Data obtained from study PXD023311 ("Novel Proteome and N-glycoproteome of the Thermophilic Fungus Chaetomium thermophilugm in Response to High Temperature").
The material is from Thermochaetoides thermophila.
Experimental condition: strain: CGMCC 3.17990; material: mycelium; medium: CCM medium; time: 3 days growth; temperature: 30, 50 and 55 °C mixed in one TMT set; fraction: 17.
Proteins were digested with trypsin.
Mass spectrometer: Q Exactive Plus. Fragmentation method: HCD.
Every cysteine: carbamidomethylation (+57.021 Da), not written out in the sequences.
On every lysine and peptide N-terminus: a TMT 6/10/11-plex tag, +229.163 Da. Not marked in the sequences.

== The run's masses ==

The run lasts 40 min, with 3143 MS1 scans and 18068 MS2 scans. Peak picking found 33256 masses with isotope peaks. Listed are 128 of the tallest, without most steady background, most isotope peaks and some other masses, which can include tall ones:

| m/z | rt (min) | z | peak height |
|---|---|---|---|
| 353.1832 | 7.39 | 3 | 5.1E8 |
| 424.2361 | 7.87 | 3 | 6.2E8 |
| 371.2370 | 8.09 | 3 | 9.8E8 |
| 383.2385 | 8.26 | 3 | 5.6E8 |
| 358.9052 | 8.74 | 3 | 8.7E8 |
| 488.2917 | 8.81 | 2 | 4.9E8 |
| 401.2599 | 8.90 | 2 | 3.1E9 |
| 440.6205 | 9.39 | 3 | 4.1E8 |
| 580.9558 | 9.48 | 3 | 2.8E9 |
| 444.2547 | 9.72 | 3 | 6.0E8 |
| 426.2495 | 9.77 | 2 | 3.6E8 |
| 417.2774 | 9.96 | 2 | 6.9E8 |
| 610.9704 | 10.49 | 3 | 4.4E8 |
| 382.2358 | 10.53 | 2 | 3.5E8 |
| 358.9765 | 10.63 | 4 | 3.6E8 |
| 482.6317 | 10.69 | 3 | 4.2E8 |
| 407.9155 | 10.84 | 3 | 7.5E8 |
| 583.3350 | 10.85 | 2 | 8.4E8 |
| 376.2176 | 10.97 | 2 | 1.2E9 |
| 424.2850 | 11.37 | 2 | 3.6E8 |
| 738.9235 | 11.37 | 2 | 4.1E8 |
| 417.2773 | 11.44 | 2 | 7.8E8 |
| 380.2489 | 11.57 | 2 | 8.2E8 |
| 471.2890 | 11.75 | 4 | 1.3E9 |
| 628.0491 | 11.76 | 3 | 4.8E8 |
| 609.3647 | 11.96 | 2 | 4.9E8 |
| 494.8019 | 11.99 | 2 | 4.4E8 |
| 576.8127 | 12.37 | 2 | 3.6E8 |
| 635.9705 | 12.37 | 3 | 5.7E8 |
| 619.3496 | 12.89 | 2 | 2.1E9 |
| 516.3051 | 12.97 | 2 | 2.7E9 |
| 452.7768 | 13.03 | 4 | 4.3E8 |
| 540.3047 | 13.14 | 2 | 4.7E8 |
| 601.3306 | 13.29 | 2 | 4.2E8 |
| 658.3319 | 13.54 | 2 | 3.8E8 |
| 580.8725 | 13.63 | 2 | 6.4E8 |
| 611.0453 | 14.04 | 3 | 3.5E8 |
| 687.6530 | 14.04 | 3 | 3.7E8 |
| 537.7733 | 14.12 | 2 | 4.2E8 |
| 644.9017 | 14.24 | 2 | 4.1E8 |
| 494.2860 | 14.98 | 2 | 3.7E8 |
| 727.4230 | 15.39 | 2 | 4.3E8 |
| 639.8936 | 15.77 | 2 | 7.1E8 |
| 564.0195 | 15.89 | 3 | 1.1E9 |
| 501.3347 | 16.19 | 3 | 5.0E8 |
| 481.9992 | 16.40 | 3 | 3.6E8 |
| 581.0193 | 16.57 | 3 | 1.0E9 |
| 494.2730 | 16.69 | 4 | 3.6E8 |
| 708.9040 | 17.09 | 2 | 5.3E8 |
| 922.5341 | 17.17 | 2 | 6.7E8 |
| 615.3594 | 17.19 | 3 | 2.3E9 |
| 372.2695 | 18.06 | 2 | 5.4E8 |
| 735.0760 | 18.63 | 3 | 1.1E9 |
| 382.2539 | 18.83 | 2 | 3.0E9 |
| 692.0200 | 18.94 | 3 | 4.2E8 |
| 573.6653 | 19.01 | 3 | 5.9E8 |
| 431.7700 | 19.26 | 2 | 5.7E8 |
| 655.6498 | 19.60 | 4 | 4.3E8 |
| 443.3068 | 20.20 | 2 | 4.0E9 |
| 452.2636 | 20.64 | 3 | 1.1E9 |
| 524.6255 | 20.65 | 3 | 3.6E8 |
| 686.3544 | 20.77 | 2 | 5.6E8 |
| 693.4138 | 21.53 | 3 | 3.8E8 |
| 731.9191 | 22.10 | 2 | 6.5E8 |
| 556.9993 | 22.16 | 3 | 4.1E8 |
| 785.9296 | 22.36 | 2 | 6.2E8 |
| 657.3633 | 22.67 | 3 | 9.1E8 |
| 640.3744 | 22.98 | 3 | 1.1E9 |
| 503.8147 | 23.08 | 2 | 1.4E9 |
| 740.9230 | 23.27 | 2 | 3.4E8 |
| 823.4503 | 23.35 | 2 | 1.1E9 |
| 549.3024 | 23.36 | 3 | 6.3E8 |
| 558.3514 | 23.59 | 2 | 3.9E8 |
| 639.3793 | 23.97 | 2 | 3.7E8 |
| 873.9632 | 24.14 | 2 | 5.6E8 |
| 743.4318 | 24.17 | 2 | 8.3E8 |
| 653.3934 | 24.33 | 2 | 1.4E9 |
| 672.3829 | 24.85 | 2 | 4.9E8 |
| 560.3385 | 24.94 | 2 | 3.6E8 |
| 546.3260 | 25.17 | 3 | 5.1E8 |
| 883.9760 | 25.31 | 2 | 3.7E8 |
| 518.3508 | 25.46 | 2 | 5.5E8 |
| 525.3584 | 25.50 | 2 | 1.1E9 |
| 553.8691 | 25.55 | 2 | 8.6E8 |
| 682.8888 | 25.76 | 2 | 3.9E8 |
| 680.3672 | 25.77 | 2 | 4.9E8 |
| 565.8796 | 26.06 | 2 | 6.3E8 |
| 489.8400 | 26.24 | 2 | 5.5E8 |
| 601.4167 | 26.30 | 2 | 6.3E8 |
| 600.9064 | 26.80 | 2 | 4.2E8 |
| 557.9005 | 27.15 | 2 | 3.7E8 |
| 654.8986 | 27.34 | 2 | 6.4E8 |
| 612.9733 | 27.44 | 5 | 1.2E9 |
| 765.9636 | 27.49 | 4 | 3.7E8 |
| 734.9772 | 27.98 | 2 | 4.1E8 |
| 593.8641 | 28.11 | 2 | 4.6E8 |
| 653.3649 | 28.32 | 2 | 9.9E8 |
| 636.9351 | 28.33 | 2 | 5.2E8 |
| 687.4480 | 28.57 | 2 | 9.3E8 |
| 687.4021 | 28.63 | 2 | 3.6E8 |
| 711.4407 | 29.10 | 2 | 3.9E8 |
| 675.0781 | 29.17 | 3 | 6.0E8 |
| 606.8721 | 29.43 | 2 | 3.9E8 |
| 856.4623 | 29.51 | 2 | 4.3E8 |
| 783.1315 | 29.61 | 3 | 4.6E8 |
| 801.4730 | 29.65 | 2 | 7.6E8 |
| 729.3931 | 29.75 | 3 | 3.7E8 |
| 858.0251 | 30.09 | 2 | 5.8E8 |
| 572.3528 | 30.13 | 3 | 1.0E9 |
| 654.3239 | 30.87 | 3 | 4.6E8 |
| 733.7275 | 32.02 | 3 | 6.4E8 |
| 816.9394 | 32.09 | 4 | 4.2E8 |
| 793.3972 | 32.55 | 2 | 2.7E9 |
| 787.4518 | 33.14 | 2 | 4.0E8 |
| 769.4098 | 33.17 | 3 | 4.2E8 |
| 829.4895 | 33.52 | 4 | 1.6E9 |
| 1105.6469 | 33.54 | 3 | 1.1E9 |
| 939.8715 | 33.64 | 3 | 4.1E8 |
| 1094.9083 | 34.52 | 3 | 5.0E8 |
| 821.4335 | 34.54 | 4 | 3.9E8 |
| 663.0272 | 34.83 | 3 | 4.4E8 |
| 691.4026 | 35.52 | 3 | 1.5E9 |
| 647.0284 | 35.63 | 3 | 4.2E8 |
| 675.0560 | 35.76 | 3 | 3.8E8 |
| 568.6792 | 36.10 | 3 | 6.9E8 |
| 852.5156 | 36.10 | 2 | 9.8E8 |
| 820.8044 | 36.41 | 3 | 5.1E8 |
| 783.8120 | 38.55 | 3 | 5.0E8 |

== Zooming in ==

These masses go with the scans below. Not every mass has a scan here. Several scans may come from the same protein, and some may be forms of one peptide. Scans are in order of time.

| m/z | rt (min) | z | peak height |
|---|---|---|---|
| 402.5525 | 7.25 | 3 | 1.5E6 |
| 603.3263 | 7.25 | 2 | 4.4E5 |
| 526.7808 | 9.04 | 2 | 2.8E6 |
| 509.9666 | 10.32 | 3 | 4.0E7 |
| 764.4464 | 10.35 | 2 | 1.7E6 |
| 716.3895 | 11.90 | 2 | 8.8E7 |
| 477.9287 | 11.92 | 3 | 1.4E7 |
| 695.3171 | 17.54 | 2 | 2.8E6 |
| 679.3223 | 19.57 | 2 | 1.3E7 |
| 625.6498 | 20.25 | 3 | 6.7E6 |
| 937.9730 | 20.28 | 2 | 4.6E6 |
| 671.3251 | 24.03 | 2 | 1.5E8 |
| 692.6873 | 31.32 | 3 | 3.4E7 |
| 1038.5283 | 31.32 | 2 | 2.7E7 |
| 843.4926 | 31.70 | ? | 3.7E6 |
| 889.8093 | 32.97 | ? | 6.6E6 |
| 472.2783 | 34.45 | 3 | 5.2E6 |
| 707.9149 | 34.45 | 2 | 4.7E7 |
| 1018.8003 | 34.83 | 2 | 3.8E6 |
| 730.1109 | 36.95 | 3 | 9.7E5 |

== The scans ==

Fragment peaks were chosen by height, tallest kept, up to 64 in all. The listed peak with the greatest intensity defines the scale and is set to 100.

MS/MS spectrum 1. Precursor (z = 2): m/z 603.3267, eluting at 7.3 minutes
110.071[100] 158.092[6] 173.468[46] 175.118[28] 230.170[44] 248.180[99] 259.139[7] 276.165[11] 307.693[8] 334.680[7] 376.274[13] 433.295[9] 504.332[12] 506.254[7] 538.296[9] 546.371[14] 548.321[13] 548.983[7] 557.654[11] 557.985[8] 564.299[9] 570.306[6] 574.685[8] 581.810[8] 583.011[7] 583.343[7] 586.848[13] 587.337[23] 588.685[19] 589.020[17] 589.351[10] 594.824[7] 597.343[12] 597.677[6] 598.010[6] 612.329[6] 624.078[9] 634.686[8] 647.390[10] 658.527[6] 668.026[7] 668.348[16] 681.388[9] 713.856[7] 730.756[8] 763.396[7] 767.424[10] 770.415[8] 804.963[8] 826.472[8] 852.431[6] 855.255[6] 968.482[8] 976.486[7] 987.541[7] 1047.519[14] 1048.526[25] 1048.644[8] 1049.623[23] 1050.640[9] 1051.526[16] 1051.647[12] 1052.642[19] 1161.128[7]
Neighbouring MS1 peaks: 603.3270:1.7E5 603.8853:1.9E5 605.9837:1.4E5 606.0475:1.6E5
Likeliest peptide: TAHEVYTR
Chance of being right: 95%
Marked peaks:
- y1, 175.118
- y2, 276.165
- y4, 538.296
- b4, 668.348
- b4^2+, 334.680
- b5, 767.424
- y1-17, 158.092
- y2-17, 259.139
- imm(H), 110.071
- intact tag, 230.170

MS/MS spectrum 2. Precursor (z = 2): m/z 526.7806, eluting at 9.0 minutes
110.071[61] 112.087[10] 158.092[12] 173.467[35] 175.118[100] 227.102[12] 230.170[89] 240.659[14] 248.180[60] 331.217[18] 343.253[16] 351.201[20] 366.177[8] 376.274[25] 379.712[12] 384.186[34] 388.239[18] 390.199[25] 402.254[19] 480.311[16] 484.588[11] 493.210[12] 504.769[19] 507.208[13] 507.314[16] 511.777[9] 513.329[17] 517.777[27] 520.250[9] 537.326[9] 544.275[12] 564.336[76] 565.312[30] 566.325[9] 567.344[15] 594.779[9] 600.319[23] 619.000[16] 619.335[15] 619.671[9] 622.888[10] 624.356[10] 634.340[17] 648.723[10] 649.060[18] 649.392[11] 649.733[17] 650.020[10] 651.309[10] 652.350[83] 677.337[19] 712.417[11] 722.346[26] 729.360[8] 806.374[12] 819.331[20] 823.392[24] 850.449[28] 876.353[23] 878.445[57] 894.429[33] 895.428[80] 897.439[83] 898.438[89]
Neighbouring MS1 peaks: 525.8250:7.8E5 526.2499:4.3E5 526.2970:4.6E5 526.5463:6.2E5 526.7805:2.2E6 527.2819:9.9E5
Likeliest peptide: TAYSPER
Chance of being right: 95%
Marked peaks:
- y1, 175.118
- y5, 651.309
- y6, 722.346
- b1, 331.217
- b2, 402.254
- b3, 565.312
- b4, 652.350
- b6, 878.445
- y1-17, 158.092
- y3-17, 384.186
- b4-18, 634.340
- a3, 537.326
- a4, 624.356
- a6, 850.449
- parent-18^2+, 517.777
- imm(R-17), 112.087
- intact tag, 230.170
Likely co-fragmented peptide: CPGCDGHGMK/3 at m/z 526.25, with y1 376.274, y2 507.314, b3 544.275, y3 564.336, b5 819.331, b6 876.353

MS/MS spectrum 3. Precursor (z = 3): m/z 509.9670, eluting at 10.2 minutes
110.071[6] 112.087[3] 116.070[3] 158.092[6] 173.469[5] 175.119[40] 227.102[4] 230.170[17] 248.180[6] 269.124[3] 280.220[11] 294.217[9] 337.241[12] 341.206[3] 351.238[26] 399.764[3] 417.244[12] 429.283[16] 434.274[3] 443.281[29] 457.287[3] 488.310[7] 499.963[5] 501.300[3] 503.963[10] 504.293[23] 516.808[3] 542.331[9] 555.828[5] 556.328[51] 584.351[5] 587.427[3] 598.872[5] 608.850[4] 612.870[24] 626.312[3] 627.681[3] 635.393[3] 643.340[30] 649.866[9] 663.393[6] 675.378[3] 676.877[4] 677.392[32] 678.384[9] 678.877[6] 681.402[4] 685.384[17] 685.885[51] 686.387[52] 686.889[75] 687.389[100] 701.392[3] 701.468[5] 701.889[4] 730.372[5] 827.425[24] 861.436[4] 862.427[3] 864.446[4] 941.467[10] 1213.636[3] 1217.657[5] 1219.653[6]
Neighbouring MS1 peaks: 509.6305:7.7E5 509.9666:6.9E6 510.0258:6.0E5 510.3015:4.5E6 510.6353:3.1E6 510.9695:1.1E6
Likeliest peptide: KNPSPELER
Chance of being right: 99%
Marked peaks:
- y1, 175.119
- y3, 417.244
- y5, 643.340
- y6, 730.372
- y7, 827.425
- y8, 941.467
- b1, 587.427
- b1^2+, 294.217
- b2, 701.468
- b2^2+, 351.238
- b3^2+, 399.764
- b4^2+, 443.281
- b6^2+, 556.328
- b7^2+, 612.870
- b8^2+, 677.392
- y1-17, 158.092
- y5-17, 626.312
- b4-18^2+, 434.274
- parent-18^3+, 503.963
- parent-17^3+, 504.293
- internal PE, 227.102
- imm(R-17), 112.087
- intact tag, 230.170

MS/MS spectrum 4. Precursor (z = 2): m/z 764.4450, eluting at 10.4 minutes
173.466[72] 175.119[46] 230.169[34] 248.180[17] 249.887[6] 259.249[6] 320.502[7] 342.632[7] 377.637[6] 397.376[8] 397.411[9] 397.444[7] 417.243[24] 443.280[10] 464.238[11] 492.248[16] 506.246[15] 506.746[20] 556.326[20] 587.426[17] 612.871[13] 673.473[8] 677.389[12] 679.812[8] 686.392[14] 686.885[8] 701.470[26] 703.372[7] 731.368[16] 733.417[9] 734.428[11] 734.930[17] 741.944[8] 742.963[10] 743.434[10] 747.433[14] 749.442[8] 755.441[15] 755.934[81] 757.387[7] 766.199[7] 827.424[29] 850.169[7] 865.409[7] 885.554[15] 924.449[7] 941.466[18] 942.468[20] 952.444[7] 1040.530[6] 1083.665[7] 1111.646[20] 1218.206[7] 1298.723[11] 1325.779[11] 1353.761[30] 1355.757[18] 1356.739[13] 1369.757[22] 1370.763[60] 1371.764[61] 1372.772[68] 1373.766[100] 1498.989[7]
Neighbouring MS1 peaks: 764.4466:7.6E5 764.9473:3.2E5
Same neutral mass as scan 3, at another charge and at about the same time. The peaks in common include scan 3's b4^2+, b6^2+, b7^2+, b8^2+, y1, y3, y7 and y8.
Likeliest peptide: KNPSPELER
Chance of being right: 95%
Marked peaks:
- y1, 175.119
- y3, 417.243
- y7, 827.424
- y8, 941.466
- b1, 587.426
- b2, 701.470
- b4, 885.554
- b4^2+, 443.280
- b6, 1111.646
- b6^2+, 556.326
- b7^2+, 612.871
- b8, 1353.761
- b8^2+, 677.389
- y8-17, 924.449
- a2, 673.473
- a8, 1325.779
- parent-18^2+, 755.441
- parent-17^2+, 755.934
- intact tag, 230.169
- y8 isotope, 942.468

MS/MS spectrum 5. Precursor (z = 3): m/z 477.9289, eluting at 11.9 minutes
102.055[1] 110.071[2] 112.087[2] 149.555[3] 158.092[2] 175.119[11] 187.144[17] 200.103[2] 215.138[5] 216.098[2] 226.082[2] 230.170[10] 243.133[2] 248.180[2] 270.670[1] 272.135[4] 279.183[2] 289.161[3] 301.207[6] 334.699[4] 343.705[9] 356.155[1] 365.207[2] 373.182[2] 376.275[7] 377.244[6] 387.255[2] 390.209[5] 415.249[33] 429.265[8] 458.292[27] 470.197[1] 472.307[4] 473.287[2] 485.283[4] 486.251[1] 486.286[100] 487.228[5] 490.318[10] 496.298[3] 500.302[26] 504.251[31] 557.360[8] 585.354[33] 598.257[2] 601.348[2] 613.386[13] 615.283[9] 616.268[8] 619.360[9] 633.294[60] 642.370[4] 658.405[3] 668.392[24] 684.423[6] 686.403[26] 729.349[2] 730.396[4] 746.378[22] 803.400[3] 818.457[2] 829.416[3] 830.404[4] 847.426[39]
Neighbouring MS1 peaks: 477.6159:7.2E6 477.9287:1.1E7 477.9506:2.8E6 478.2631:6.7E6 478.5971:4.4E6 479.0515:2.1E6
Likeliest peptide: ANAVTIENTNR
Chance of being right: 99%
Marked peaks:
- y1, 175.119
- y2, 289.161
- y3, 390.209
- y4, 504.251
- y5, 633.294
- y6, 746.378
- y7, 847.426
- b1, 301.207
- b2, 415.249
- b3, 486.286
- b4, 585.354
- b5, 686.403
- y1-17, 158.092
- y2-17, 272.135
- y3-17, 373.182
- y4-17, 487.228
- y5-18, 615.283
- y5-17, 616.268
- y6-17, 729.349
- y7-18, 829.416
- y7-17, 830.404
- b5-18, 668.392
- a2, 387.255
- a3, 458.292
- a4, 557.360
- a5, 658.405
- internal TI-28, 187.144
- internal TI, 215.138
- internal NT, 216.098
- internal IE, 243.133
- imm(E), 102.055
- imm(R-17), 112.087
- intact tag, 230.170
Likely co-fragmented peptide: AQAIAQENK/3 at m/z 477.61, with y1 376.275, b2 429.265, y2 490.318, b3 500.302, b4 613.386, y3 619.360, b5 684.423, y5 818.457

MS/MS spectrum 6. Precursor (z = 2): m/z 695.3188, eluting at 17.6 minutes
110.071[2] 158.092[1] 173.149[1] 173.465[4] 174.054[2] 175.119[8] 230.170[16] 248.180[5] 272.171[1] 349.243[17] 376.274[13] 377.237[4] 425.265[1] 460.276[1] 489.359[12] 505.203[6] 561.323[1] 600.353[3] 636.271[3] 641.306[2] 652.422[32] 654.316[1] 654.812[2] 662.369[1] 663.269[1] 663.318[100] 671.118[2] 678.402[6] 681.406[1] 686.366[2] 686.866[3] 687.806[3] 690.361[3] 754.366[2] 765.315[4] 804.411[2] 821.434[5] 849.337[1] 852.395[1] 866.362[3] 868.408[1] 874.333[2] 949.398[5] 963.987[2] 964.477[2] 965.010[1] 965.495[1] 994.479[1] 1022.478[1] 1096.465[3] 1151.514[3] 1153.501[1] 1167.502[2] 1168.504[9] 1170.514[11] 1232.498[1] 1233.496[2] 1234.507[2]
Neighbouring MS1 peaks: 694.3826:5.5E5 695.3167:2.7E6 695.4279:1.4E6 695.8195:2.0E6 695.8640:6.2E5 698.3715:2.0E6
Likeliest peptide: FM[+15.9949]TENW[+31.9898]ER
Chance of being right: 75%
Marked peaks:
- y1, 175.119
- y4, 636.271
- y5, 765.315
- y6, 866.362
- b1, 377.237
- b4, 754.366
- b5, 868.408
- y1-17, 158.092
- y3-17, 505.203
- y6-17, 849.337
- y7-64, 949.398
- b2-64, 460.276
- b3-64, 561.323
- b4-64, 690.361
- b5-64, 804.411
- b6-64, 1022.478
- b7-64, 1151.514
- a1, 349.243
- parent-64^2+, 663.318
- intact tag, 230.170

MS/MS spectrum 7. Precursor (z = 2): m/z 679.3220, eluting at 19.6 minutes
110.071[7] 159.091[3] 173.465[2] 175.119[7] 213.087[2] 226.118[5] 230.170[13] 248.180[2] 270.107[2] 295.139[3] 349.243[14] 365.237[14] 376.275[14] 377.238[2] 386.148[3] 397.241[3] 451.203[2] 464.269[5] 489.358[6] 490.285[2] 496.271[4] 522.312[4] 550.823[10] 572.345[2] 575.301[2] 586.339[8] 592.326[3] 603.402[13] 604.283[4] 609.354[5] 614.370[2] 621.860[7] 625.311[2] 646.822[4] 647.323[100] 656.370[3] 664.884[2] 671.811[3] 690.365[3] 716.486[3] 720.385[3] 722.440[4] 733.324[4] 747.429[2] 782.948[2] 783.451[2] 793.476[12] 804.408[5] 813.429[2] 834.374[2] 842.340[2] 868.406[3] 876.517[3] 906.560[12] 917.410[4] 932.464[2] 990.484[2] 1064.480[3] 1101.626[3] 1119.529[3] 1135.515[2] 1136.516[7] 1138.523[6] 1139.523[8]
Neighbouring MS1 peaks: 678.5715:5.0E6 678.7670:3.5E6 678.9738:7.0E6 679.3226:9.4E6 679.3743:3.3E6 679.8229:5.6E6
Likeliest peptide: FM[+15.9949]TENWER
Chance of being right: 90%
Marked peaks:
- y1, 175.119
- y4, 604.283
- y5, 733.324
- y6, 834.374
- b1, 377.238
- b5, 868.406
- y7-64, 917.410
- b4-64, 690.365
- b5-64, 804.408
- b6-64, 990.484
- b7-64, 1119.529
- a1, 349.243
- parent-64^2+, 647.323
- imm(W), 159.091
- intact tag, 230.170

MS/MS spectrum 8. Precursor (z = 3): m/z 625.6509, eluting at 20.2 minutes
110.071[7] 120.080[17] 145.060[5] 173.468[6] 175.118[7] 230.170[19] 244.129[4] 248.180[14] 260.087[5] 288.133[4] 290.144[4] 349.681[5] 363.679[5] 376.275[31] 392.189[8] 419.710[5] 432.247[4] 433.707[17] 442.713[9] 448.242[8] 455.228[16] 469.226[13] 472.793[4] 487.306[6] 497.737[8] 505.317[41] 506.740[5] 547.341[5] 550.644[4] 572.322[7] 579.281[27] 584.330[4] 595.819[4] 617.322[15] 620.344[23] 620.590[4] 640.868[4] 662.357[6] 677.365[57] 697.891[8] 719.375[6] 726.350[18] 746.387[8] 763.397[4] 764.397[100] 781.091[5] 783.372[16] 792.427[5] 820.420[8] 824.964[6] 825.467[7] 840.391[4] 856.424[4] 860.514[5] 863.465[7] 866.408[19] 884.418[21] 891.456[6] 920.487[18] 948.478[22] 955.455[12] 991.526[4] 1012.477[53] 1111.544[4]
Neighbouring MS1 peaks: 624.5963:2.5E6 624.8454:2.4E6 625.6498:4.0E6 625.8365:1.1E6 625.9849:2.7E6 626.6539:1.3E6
Likeliest peptide: AM[+15.9949]MFGTAGVSGDEK
Chance of being right: 65%
Alternatives: AMM[+15.9949]FGTAGVSGDEK (35%)
Localization is not certain.
Marked peaks for the leading candidate:
- y1, 376.275
- y2, 505.317
- y3, 620.344
- y4, 677.365
- y5, 764.397
- y6, 863.465
- y7, 920.487
- y8, 991.526
- b2, 448.242
- b3, 579.281
- b4, 726.350
- b5, 783.372
- b6, 884.418
- b7, 955.455
- b8, 1012.477
- b9, 1111.544
- y2-18, 487.306
- y5-18, 746.387
- b5-64, 719.375
- b6-64, 820.420
- b6-18, 866.408
- b7-64, 891.456
- b8-64, 948.478
- a6, 856.424
- internal SG, 145.060
- internal GVS, 244.129
- internal SGD, 260.087
- imm(F), 120.080
- intact tag, 230.170

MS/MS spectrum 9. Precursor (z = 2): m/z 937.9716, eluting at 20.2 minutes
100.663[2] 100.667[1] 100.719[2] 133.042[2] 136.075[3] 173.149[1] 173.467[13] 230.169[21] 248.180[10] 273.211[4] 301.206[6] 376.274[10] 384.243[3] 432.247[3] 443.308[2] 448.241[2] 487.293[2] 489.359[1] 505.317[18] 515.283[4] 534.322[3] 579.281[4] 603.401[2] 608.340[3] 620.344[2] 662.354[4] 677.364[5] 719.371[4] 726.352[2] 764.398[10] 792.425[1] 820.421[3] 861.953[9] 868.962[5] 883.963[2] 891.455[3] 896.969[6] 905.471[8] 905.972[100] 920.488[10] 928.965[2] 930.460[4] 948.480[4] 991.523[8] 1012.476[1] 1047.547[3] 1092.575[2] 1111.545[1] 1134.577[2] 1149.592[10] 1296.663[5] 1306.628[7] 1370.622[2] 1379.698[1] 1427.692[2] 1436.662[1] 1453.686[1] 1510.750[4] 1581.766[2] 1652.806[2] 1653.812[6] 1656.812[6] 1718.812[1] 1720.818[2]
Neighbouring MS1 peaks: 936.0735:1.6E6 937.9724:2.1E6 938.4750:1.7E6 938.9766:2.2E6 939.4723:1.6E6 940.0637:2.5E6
Likeliest peptide: AM[+15.9949]MFGTAGVSGDEK
Chance of being right: 85%
Alternatives: AMM[+15.9949]FGTAGVSGDEK (15%)
Localization is not certain.
Marked peaks for the leading candidate:
- y1, 376.274
- y2, 505.317
- y3, 620.344
- y4, 677.364
- y5, 764.398
- y7, 920.488
- y8, 991.523
- y9, 1092.575
- y10, 1149.592
- y11, 1296.663
- y12, 1427.692
- b1, 301.206
- b2, 448.241
- b3, 579.281
- b4, 726.352
- b8, 1012.476
- b9, 1111.545
- b12, 1370.622
- b2-64, 384.243
- b3-64, 515.283
- b4-64, 662.354
- b5-64, 719.371
- b6-64, 820.421
- b7-64, 891.455
- b8-64, 948.480
- b9-64, 1047.547
- b10-64, 1134.577
- b12-64, 1306.628
- a1, 273.211
- parent-64^2+, 905.972
- parent-18^2+, 928.965
- intact tag, 230.169

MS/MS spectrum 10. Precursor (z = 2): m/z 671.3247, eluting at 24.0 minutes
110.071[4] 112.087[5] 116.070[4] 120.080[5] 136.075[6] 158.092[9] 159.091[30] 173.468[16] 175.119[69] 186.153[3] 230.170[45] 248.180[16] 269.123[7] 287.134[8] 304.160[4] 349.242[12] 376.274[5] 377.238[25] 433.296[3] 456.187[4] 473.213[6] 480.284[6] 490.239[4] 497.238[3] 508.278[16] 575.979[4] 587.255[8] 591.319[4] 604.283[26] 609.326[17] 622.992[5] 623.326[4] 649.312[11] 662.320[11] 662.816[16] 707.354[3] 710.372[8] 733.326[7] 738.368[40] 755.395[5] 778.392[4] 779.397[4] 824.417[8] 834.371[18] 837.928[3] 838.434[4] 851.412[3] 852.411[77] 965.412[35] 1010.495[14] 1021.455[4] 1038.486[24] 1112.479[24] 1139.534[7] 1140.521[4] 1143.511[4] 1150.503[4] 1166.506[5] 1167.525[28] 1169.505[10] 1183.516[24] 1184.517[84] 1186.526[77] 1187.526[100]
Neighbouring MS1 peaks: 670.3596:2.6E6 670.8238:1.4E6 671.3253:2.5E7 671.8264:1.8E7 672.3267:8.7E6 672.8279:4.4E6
Against scan 7, the neutral mass is about 15.99 Da lighter. The peaks in common include scan 7's b1, y1, y4, y5 and y6. Shifted by that mass: that scan's b5 to 852.411.
Likeliest peptide: FMTENWER
Chance of being right: 99%
Marked peaks:
- y1, 175.119
- y2, 304.160
- y3, 490.239
- y4, 604.283
- y5, 733.326
- y6, 834.371
- y7, 965.412
- b1, 377.238
- b2, 508.278
- b3, 609.326
- b4, 738.368
- b5, 852.411
- b6, 1038.486
- b7, 1167.525
- y1-17, 158.092
- y2-17, 287.134
- y3-17, 473.213
- y4-17, 587.255
- b3-18, 591.319
- b6-17, 1021.455
- b7-17, 1150.503
- a1, 349.242
- a2, 480.284
- a4, 710.372
- a5, 824.417
- a6, 1010.495
- a7, 1139.534
- parent-18^2+, 662.320
- parent-17^2+, 662.816
- imm(R-17), 112.087
- imm(F), 120.080
- imm(W), 159.091
- intact tag, 230.170

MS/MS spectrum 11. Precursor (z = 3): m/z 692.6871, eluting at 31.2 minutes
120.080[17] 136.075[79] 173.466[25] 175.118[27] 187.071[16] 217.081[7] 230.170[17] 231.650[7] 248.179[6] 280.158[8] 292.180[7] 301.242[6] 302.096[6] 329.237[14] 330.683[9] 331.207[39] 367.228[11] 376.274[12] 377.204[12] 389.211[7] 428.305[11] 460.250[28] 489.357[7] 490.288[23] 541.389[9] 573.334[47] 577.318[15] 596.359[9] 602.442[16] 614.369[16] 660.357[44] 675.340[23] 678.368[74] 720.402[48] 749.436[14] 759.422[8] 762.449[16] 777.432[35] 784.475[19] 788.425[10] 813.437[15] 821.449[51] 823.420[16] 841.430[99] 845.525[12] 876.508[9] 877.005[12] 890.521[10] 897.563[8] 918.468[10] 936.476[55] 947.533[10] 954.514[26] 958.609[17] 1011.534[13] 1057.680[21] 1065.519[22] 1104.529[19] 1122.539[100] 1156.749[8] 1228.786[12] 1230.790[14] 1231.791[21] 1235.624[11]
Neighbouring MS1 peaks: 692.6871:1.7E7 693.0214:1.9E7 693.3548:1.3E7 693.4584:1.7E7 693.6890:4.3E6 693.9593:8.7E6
Likeliest peptide: M[+15.9949]ISTYLGEDTFLEGVR
Chance of being right: 99%
Marked peaks:
- y1, 175.118
- y3, 331.207
- y4, 460.250
- y5, 573.334
- y6, 720.402
- y7, 821.449
- y8, 936.476
- y9, 1065.519
- y10, 1122.539
- y11, 1235.624
- b1, 377.204
- b2, 490.288
- b3, 577.318
- b4, 678.368
- b5, 841.430
- b6, 954.514
- b7, 1011.534
- y8-18, 918.468
- y10-18, 1104.529
- b4-64, 614.369
- b4-18, 660.357
- b5-64, 777.432
- b5-18, 823.420
- b6-64, 890.521
- b7-64, 947.533
- a5, 813.437
- internal GE, 187.071
- internal DT, 217.081
- internal GED, 302.096
- imm(F), 120.080
- imm(Y), 136.075
- intact tag, 230.170
Likely co-fragmented peptide: VVIQDLLK/2 at m/z 693.46, with y1 376.274, b2 428.305, y2 489.357, b3 541.389, y3 602.442, b5 784.475, y5 845.525, b6 897.563, y6 958.609, y7 1057.680

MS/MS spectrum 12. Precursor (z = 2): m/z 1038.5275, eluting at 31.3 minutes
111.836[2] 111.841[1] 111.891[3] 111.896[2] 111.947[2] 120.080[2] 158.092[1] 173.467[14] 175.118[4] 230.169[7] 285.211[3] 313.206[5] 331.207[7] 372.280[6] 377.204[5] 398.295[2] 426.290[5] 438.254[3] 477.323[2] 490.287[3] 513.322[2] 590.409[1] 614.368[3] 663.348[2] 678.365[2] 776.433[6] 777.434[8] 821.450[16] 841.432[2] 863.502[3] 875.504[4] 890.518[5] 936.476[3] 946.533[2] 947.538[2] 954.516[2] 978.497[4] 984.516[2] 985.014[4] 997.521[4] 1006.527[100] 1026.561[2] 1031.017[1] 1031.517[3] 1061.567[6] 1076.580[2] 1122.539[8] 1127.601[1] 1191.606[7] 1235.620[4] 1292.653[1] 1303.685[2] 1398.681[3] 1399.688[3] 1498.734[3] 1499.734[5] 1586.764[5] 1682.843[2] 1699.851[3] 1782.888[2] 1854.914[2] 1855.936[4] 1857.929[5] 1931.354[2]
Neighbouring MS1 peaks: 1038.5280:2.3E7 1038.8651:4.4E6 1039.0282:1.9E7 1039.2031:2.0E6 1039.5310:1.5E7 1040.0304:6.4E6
The same neutral mass as scan 11, at another charge and at about the same time. Recurring here: scan 11's b5, b6, y1, y3, y7, y8, y10 and y11.
Likeliest peptide: M[+15.9949]ISTYLGEDTFLEGVR
Chance of being right: 99%
Marked peaks:
- y1, 175.118
- y3, 331.207
- y7, 821.450
- y8, 936.476
- y10, 1122.539
- y11, 1235.620
- y12, 1398.681
- y13, 1499.734
- y14, 1586.764
- y15, 1699.851
- b1, 377.204
- b2, 490.287
- b4, 678.365
- b5, 841.432
- b6, 954.516
- y1-17, 158.092
- b2-64, 426.290
- b3-64, 513.322
- b4-64, 614.368
- b5-64, 777.434
- b6-64, 890.518
- b7-64, 947.538
- b8-64, 1076.580
- b9-64, 1191.606
- b10-64, 1292.653
- parent-64^2+, 1006.527
- imm(F), 120.080
- intact tag, 230.169
- y12 isotope, 1399.688
Likely co-fragmented peptide: STSTGLVADLELAGAPCNTYGTDITK/3 at m/z 1038.54, with y2 477.323, y3 590.409, b5 663.348, b6 776.433, y6 863.502, b7 875.504, b8 946.533, y7 1026.561, b9 1061.567, b11 1303.685, y11 1498.734

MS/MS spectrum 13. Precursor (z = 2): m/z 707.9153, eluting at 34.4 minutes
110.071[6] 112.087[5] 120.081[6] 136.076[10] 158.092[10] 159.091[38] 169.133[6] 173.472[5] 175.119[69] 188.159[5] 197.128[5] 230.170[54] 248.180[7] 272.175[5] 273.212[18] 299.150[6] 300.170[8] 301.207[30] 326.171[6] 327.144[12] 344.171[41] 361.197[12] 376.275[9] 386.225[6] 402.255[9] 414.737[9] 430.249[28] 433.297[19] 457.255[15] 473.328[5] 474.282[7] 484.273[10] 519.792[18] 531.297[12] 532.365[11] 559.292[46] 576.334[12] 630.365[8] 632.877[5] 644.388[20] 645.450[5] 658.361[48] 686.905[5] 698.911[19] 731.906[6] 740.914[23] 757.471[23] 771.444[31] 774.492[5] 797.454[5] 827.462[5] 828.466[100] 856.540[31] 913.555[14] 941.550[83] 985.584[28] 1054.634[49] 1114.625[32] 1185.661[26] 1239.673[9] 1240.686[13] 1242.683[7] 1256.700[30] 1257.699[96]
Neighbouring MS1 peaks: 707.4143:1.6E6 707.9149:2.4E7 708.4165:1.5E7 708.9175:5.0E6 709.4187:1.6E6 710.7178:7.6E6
Likeliest peptide: AEEVLGLLWR
Chance of being right: 99%
Marked peaks:
- y1, 175.119
- y2, 361.197
- y3, 474.282
- y5, 644.388
- y6, 757.471
- y7, 856.540
- y8, 985.584
- y9, 1114.625
- b1, 301.207
- b2, 430.249
- b3, 559.292
- b4, 658.361
- b5, 771.444
- b6, 828.466
- b7, 941.550
- b8, 1054.634
- y1-17, 158.092
- y2-17, 344.171
- y3-17, 457.255
- a1, 273.212
- a2, 402.255
- a3, 531.297
- a4, 630.365
- a7, 913.555
- parent-18^2+, 698.911
- internal LW-28, 272.175
- internal LW, 300.170
- imm(R-17), 112.087
- imm(W), 159.091
- intact tag, 230.170

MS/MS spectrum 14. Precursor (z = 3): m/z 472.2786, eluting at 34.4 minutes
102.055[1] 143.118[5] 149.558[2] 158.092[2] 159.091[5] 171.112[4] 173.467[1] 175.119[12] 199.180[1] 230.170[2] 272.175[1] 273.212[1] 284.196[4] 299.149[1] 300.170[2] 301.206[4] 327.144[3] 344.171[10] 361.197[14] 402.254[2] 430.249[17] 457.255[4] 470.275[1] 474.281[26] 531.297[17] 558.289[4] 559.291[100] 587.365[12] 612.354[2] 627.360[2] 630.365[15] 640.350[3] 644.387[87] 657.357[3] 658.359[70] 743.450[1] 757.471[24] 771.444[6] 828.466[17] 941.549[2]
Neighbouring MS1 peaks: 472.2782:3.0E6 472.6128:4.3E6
The same neutral mass as scan 13, at another charge and at about the same time. Shared peaks include scan 13's b5, b6, b7, y1, y2, y3, y5 and y6.
Likeliest peptide: AEEVLGLLWR
Chance of being right: 99%
Marked peaks:
- y1, 175.119
- y2, 361.197
- y3, 474.281
- y4, 587.365
- y5, 644.387
- y6, 757.471
- b1, 301.206
- b2, 430.249
- b3, 559.291
- b4, 658.359
- b5, 771.444
- b6, 828.466
- b7, 941.549
- y1-17, 158.092
- y2-17, 344.171
- y3-17, 457.255
- y5-17, 627.360
- b4-18, 640.350
- a1, 273.212
- a2, 402.254
- a3, 531.297
- a4, 630.365
- a5, 743.450
- internal LG-28, 143.118
- internal LG, 171.112
- internal LW-28, 272.175
- internal LGL, 284.196
- internal LW, 300.170
- internal GLLW, 470.275
- imm(E), 102.055
- imm(W), 159.091
- intact tag, 230.170

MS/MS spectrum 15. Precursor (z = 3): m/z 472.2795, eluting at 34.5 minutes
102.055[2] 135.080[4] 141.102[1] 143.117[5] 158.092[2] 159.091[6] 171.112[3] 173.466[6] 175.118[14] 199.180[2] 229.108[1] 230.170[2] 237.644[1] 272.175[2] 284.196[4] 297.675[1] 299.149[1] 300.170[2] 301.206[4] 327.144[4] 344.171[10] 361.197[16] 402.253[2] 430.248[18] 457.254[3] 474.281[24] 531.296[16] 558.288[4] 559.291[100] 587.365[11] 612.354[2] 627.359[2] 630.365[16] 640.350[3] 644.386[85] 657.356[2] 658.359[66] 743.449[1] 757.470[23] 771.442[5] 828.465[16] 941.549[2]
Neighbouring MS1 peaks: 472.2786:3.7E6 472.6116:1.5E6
The same neutral mass as scan 13, at another charge and at about the same time. Recurring here: that scan's b5, b6, b7, y1, y2, y3, y5 and y6.
Likeliest peptide: AEEVLGLLWR
Chance of being right: 99%
Marked peaks:
- y1, 175.118
- y2, 361.197
- y3, 474.281
- y3^2+, 237.644
- y4, 587.365
- y5, 644.386
- y6, 757.470
- b1, 301.206
- b2, 430.248
- b3, 559.291
- b4, 658.359
- b5, 771.442
- b6, 828.465
- b7, 941.549
- y1-17, 158.092
- y2-17, 344.171
- y3-17, 457.254
- y5-17, 627.359
- b4-18, 640.350
- a2, 402.253
- a3, 531.296
- a4, 630.365
- a5, 743.449
- internal LG-28, 143.117
- internal LG, 171.112
- internal LW-28, 272.175
- internal LGL, 284.196
- internal LW, 300.170
- imm(E), 102.055
- imm(W), 159.091
- intact tag, 230.170

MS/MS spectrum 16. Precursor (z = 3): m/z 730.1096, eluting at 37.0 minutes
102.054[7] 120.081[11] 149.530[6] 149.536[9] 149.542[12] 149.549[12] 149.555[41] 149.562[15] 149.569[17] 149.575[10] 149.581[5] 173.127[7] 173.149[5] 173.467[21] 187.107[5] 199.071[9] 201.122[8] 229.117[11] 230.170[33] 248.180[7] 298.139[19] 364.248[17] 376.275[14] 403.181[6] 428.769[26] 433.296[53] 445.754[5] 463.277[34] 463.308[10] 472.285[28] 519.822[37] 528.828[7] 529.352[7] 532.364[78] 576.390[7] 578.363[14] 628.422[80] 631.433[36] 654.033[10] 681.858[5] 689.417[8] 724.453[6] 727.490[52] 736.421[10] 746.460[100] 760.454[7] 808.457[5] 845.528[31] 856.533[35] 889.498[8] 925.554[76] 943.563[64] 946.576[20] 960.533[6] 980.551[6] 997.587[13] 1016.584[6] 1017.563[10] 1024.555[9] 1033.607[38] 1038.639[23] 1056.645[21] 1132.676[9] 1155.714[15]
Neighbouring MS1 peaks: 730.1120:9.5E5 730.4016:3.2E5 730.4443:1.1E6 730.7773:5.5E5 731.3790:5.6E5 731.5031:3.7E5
Likeliest peptide: not identified

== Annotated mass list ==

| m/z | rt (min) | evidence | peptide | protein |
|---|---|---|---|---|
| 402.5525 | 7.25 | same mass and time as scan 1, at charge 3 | TAHEVYTR | Aminopeptidase-like protein (G0SGR2) |
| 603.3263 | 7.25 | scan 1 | TAHEVYTR | Aminopeptidase-like protein (G0SGR2) |
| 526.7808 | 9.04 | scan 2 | TAYSPER | Aminopeptidase (G0SGR7) |
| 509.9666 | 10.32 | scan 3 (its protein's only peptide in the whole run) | KNPSPELER | Putative splicing factor (G0SC69) (rests on one peptide) |
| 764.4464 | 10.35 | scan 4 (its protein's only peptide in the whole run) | KNPSPELER | Putative splicing factor (G0SC69) (rests on one peptide) |
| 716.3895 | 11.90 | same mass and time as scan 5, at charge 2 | ANAVTIENTNR | Adenylyl cyclase-associated protein (G0S645) |
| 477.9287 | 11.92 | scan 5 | ANAVTIENTNR | Adenylyl cyclase-associated protein (G0S645) |
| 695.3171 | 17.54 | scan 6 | FM[+15.9949]TENW[+31.9898]ER (uncertain) | Aminopeptidase (G0SGR7), if the peptide is right |
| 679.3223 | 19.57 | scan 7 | FM[+15.9949]TENWER | Aminopeptidase (G0SGR7) |
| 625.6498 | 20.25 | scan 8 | AM[+15.9949]MFGTAGVSGDEK (site uncertain) | Aminopeptidase (G0SGR7) |
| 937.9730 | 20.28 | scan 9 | AM[+15.9949]MFGTAGVSGDEK (site uncertain) | Aminopeptidase (G0SGR7) |
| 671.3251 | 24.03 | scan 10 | FMTENWER | Aminopeptidase (G0SGR7) |
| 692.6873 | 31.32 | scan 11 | M[+15.9949]ISTYLGEDTFLEGVR | Aminopeptidase (G0SGR7) |
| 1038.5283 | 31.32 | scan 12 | M[+15.9949]ISTYLGEDTFLEGVR | Aminopeptidase (G0SGR7) |
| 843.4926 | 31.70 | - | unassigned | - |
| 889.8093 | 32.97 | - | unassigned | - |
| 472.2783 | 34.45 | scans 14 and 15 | AEEVLGLLWR | Aminopeptidase-like protein (G0SGR2) |
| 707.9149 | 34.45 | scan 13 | AEEVLGLLWR | Aminopeptidase-like protein (G0SGR2) |
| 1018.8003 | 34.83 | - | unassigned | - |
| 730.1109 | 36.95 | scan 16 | unassigned | - |

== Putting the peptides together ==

- Scans 1, 13, 14 and 15: 2 peptides of Aminopeptidase-like protein (CTHT_0067260, G0SGR2, Chaetomium thermophilum). These scans cover residues 213-220 and 485-494 of its 501 residues.
- Scans 2, 7, 8, 9, 10, 11 and 12: 4 peptides of Aminopeptidase (CTHT_0067310, G0SGR7, Chaetomium thermophilum). These scans cover residues 419-434, 557-563, 675-688 and 798-805 of its 885 residues. Scan 6 may belong here too.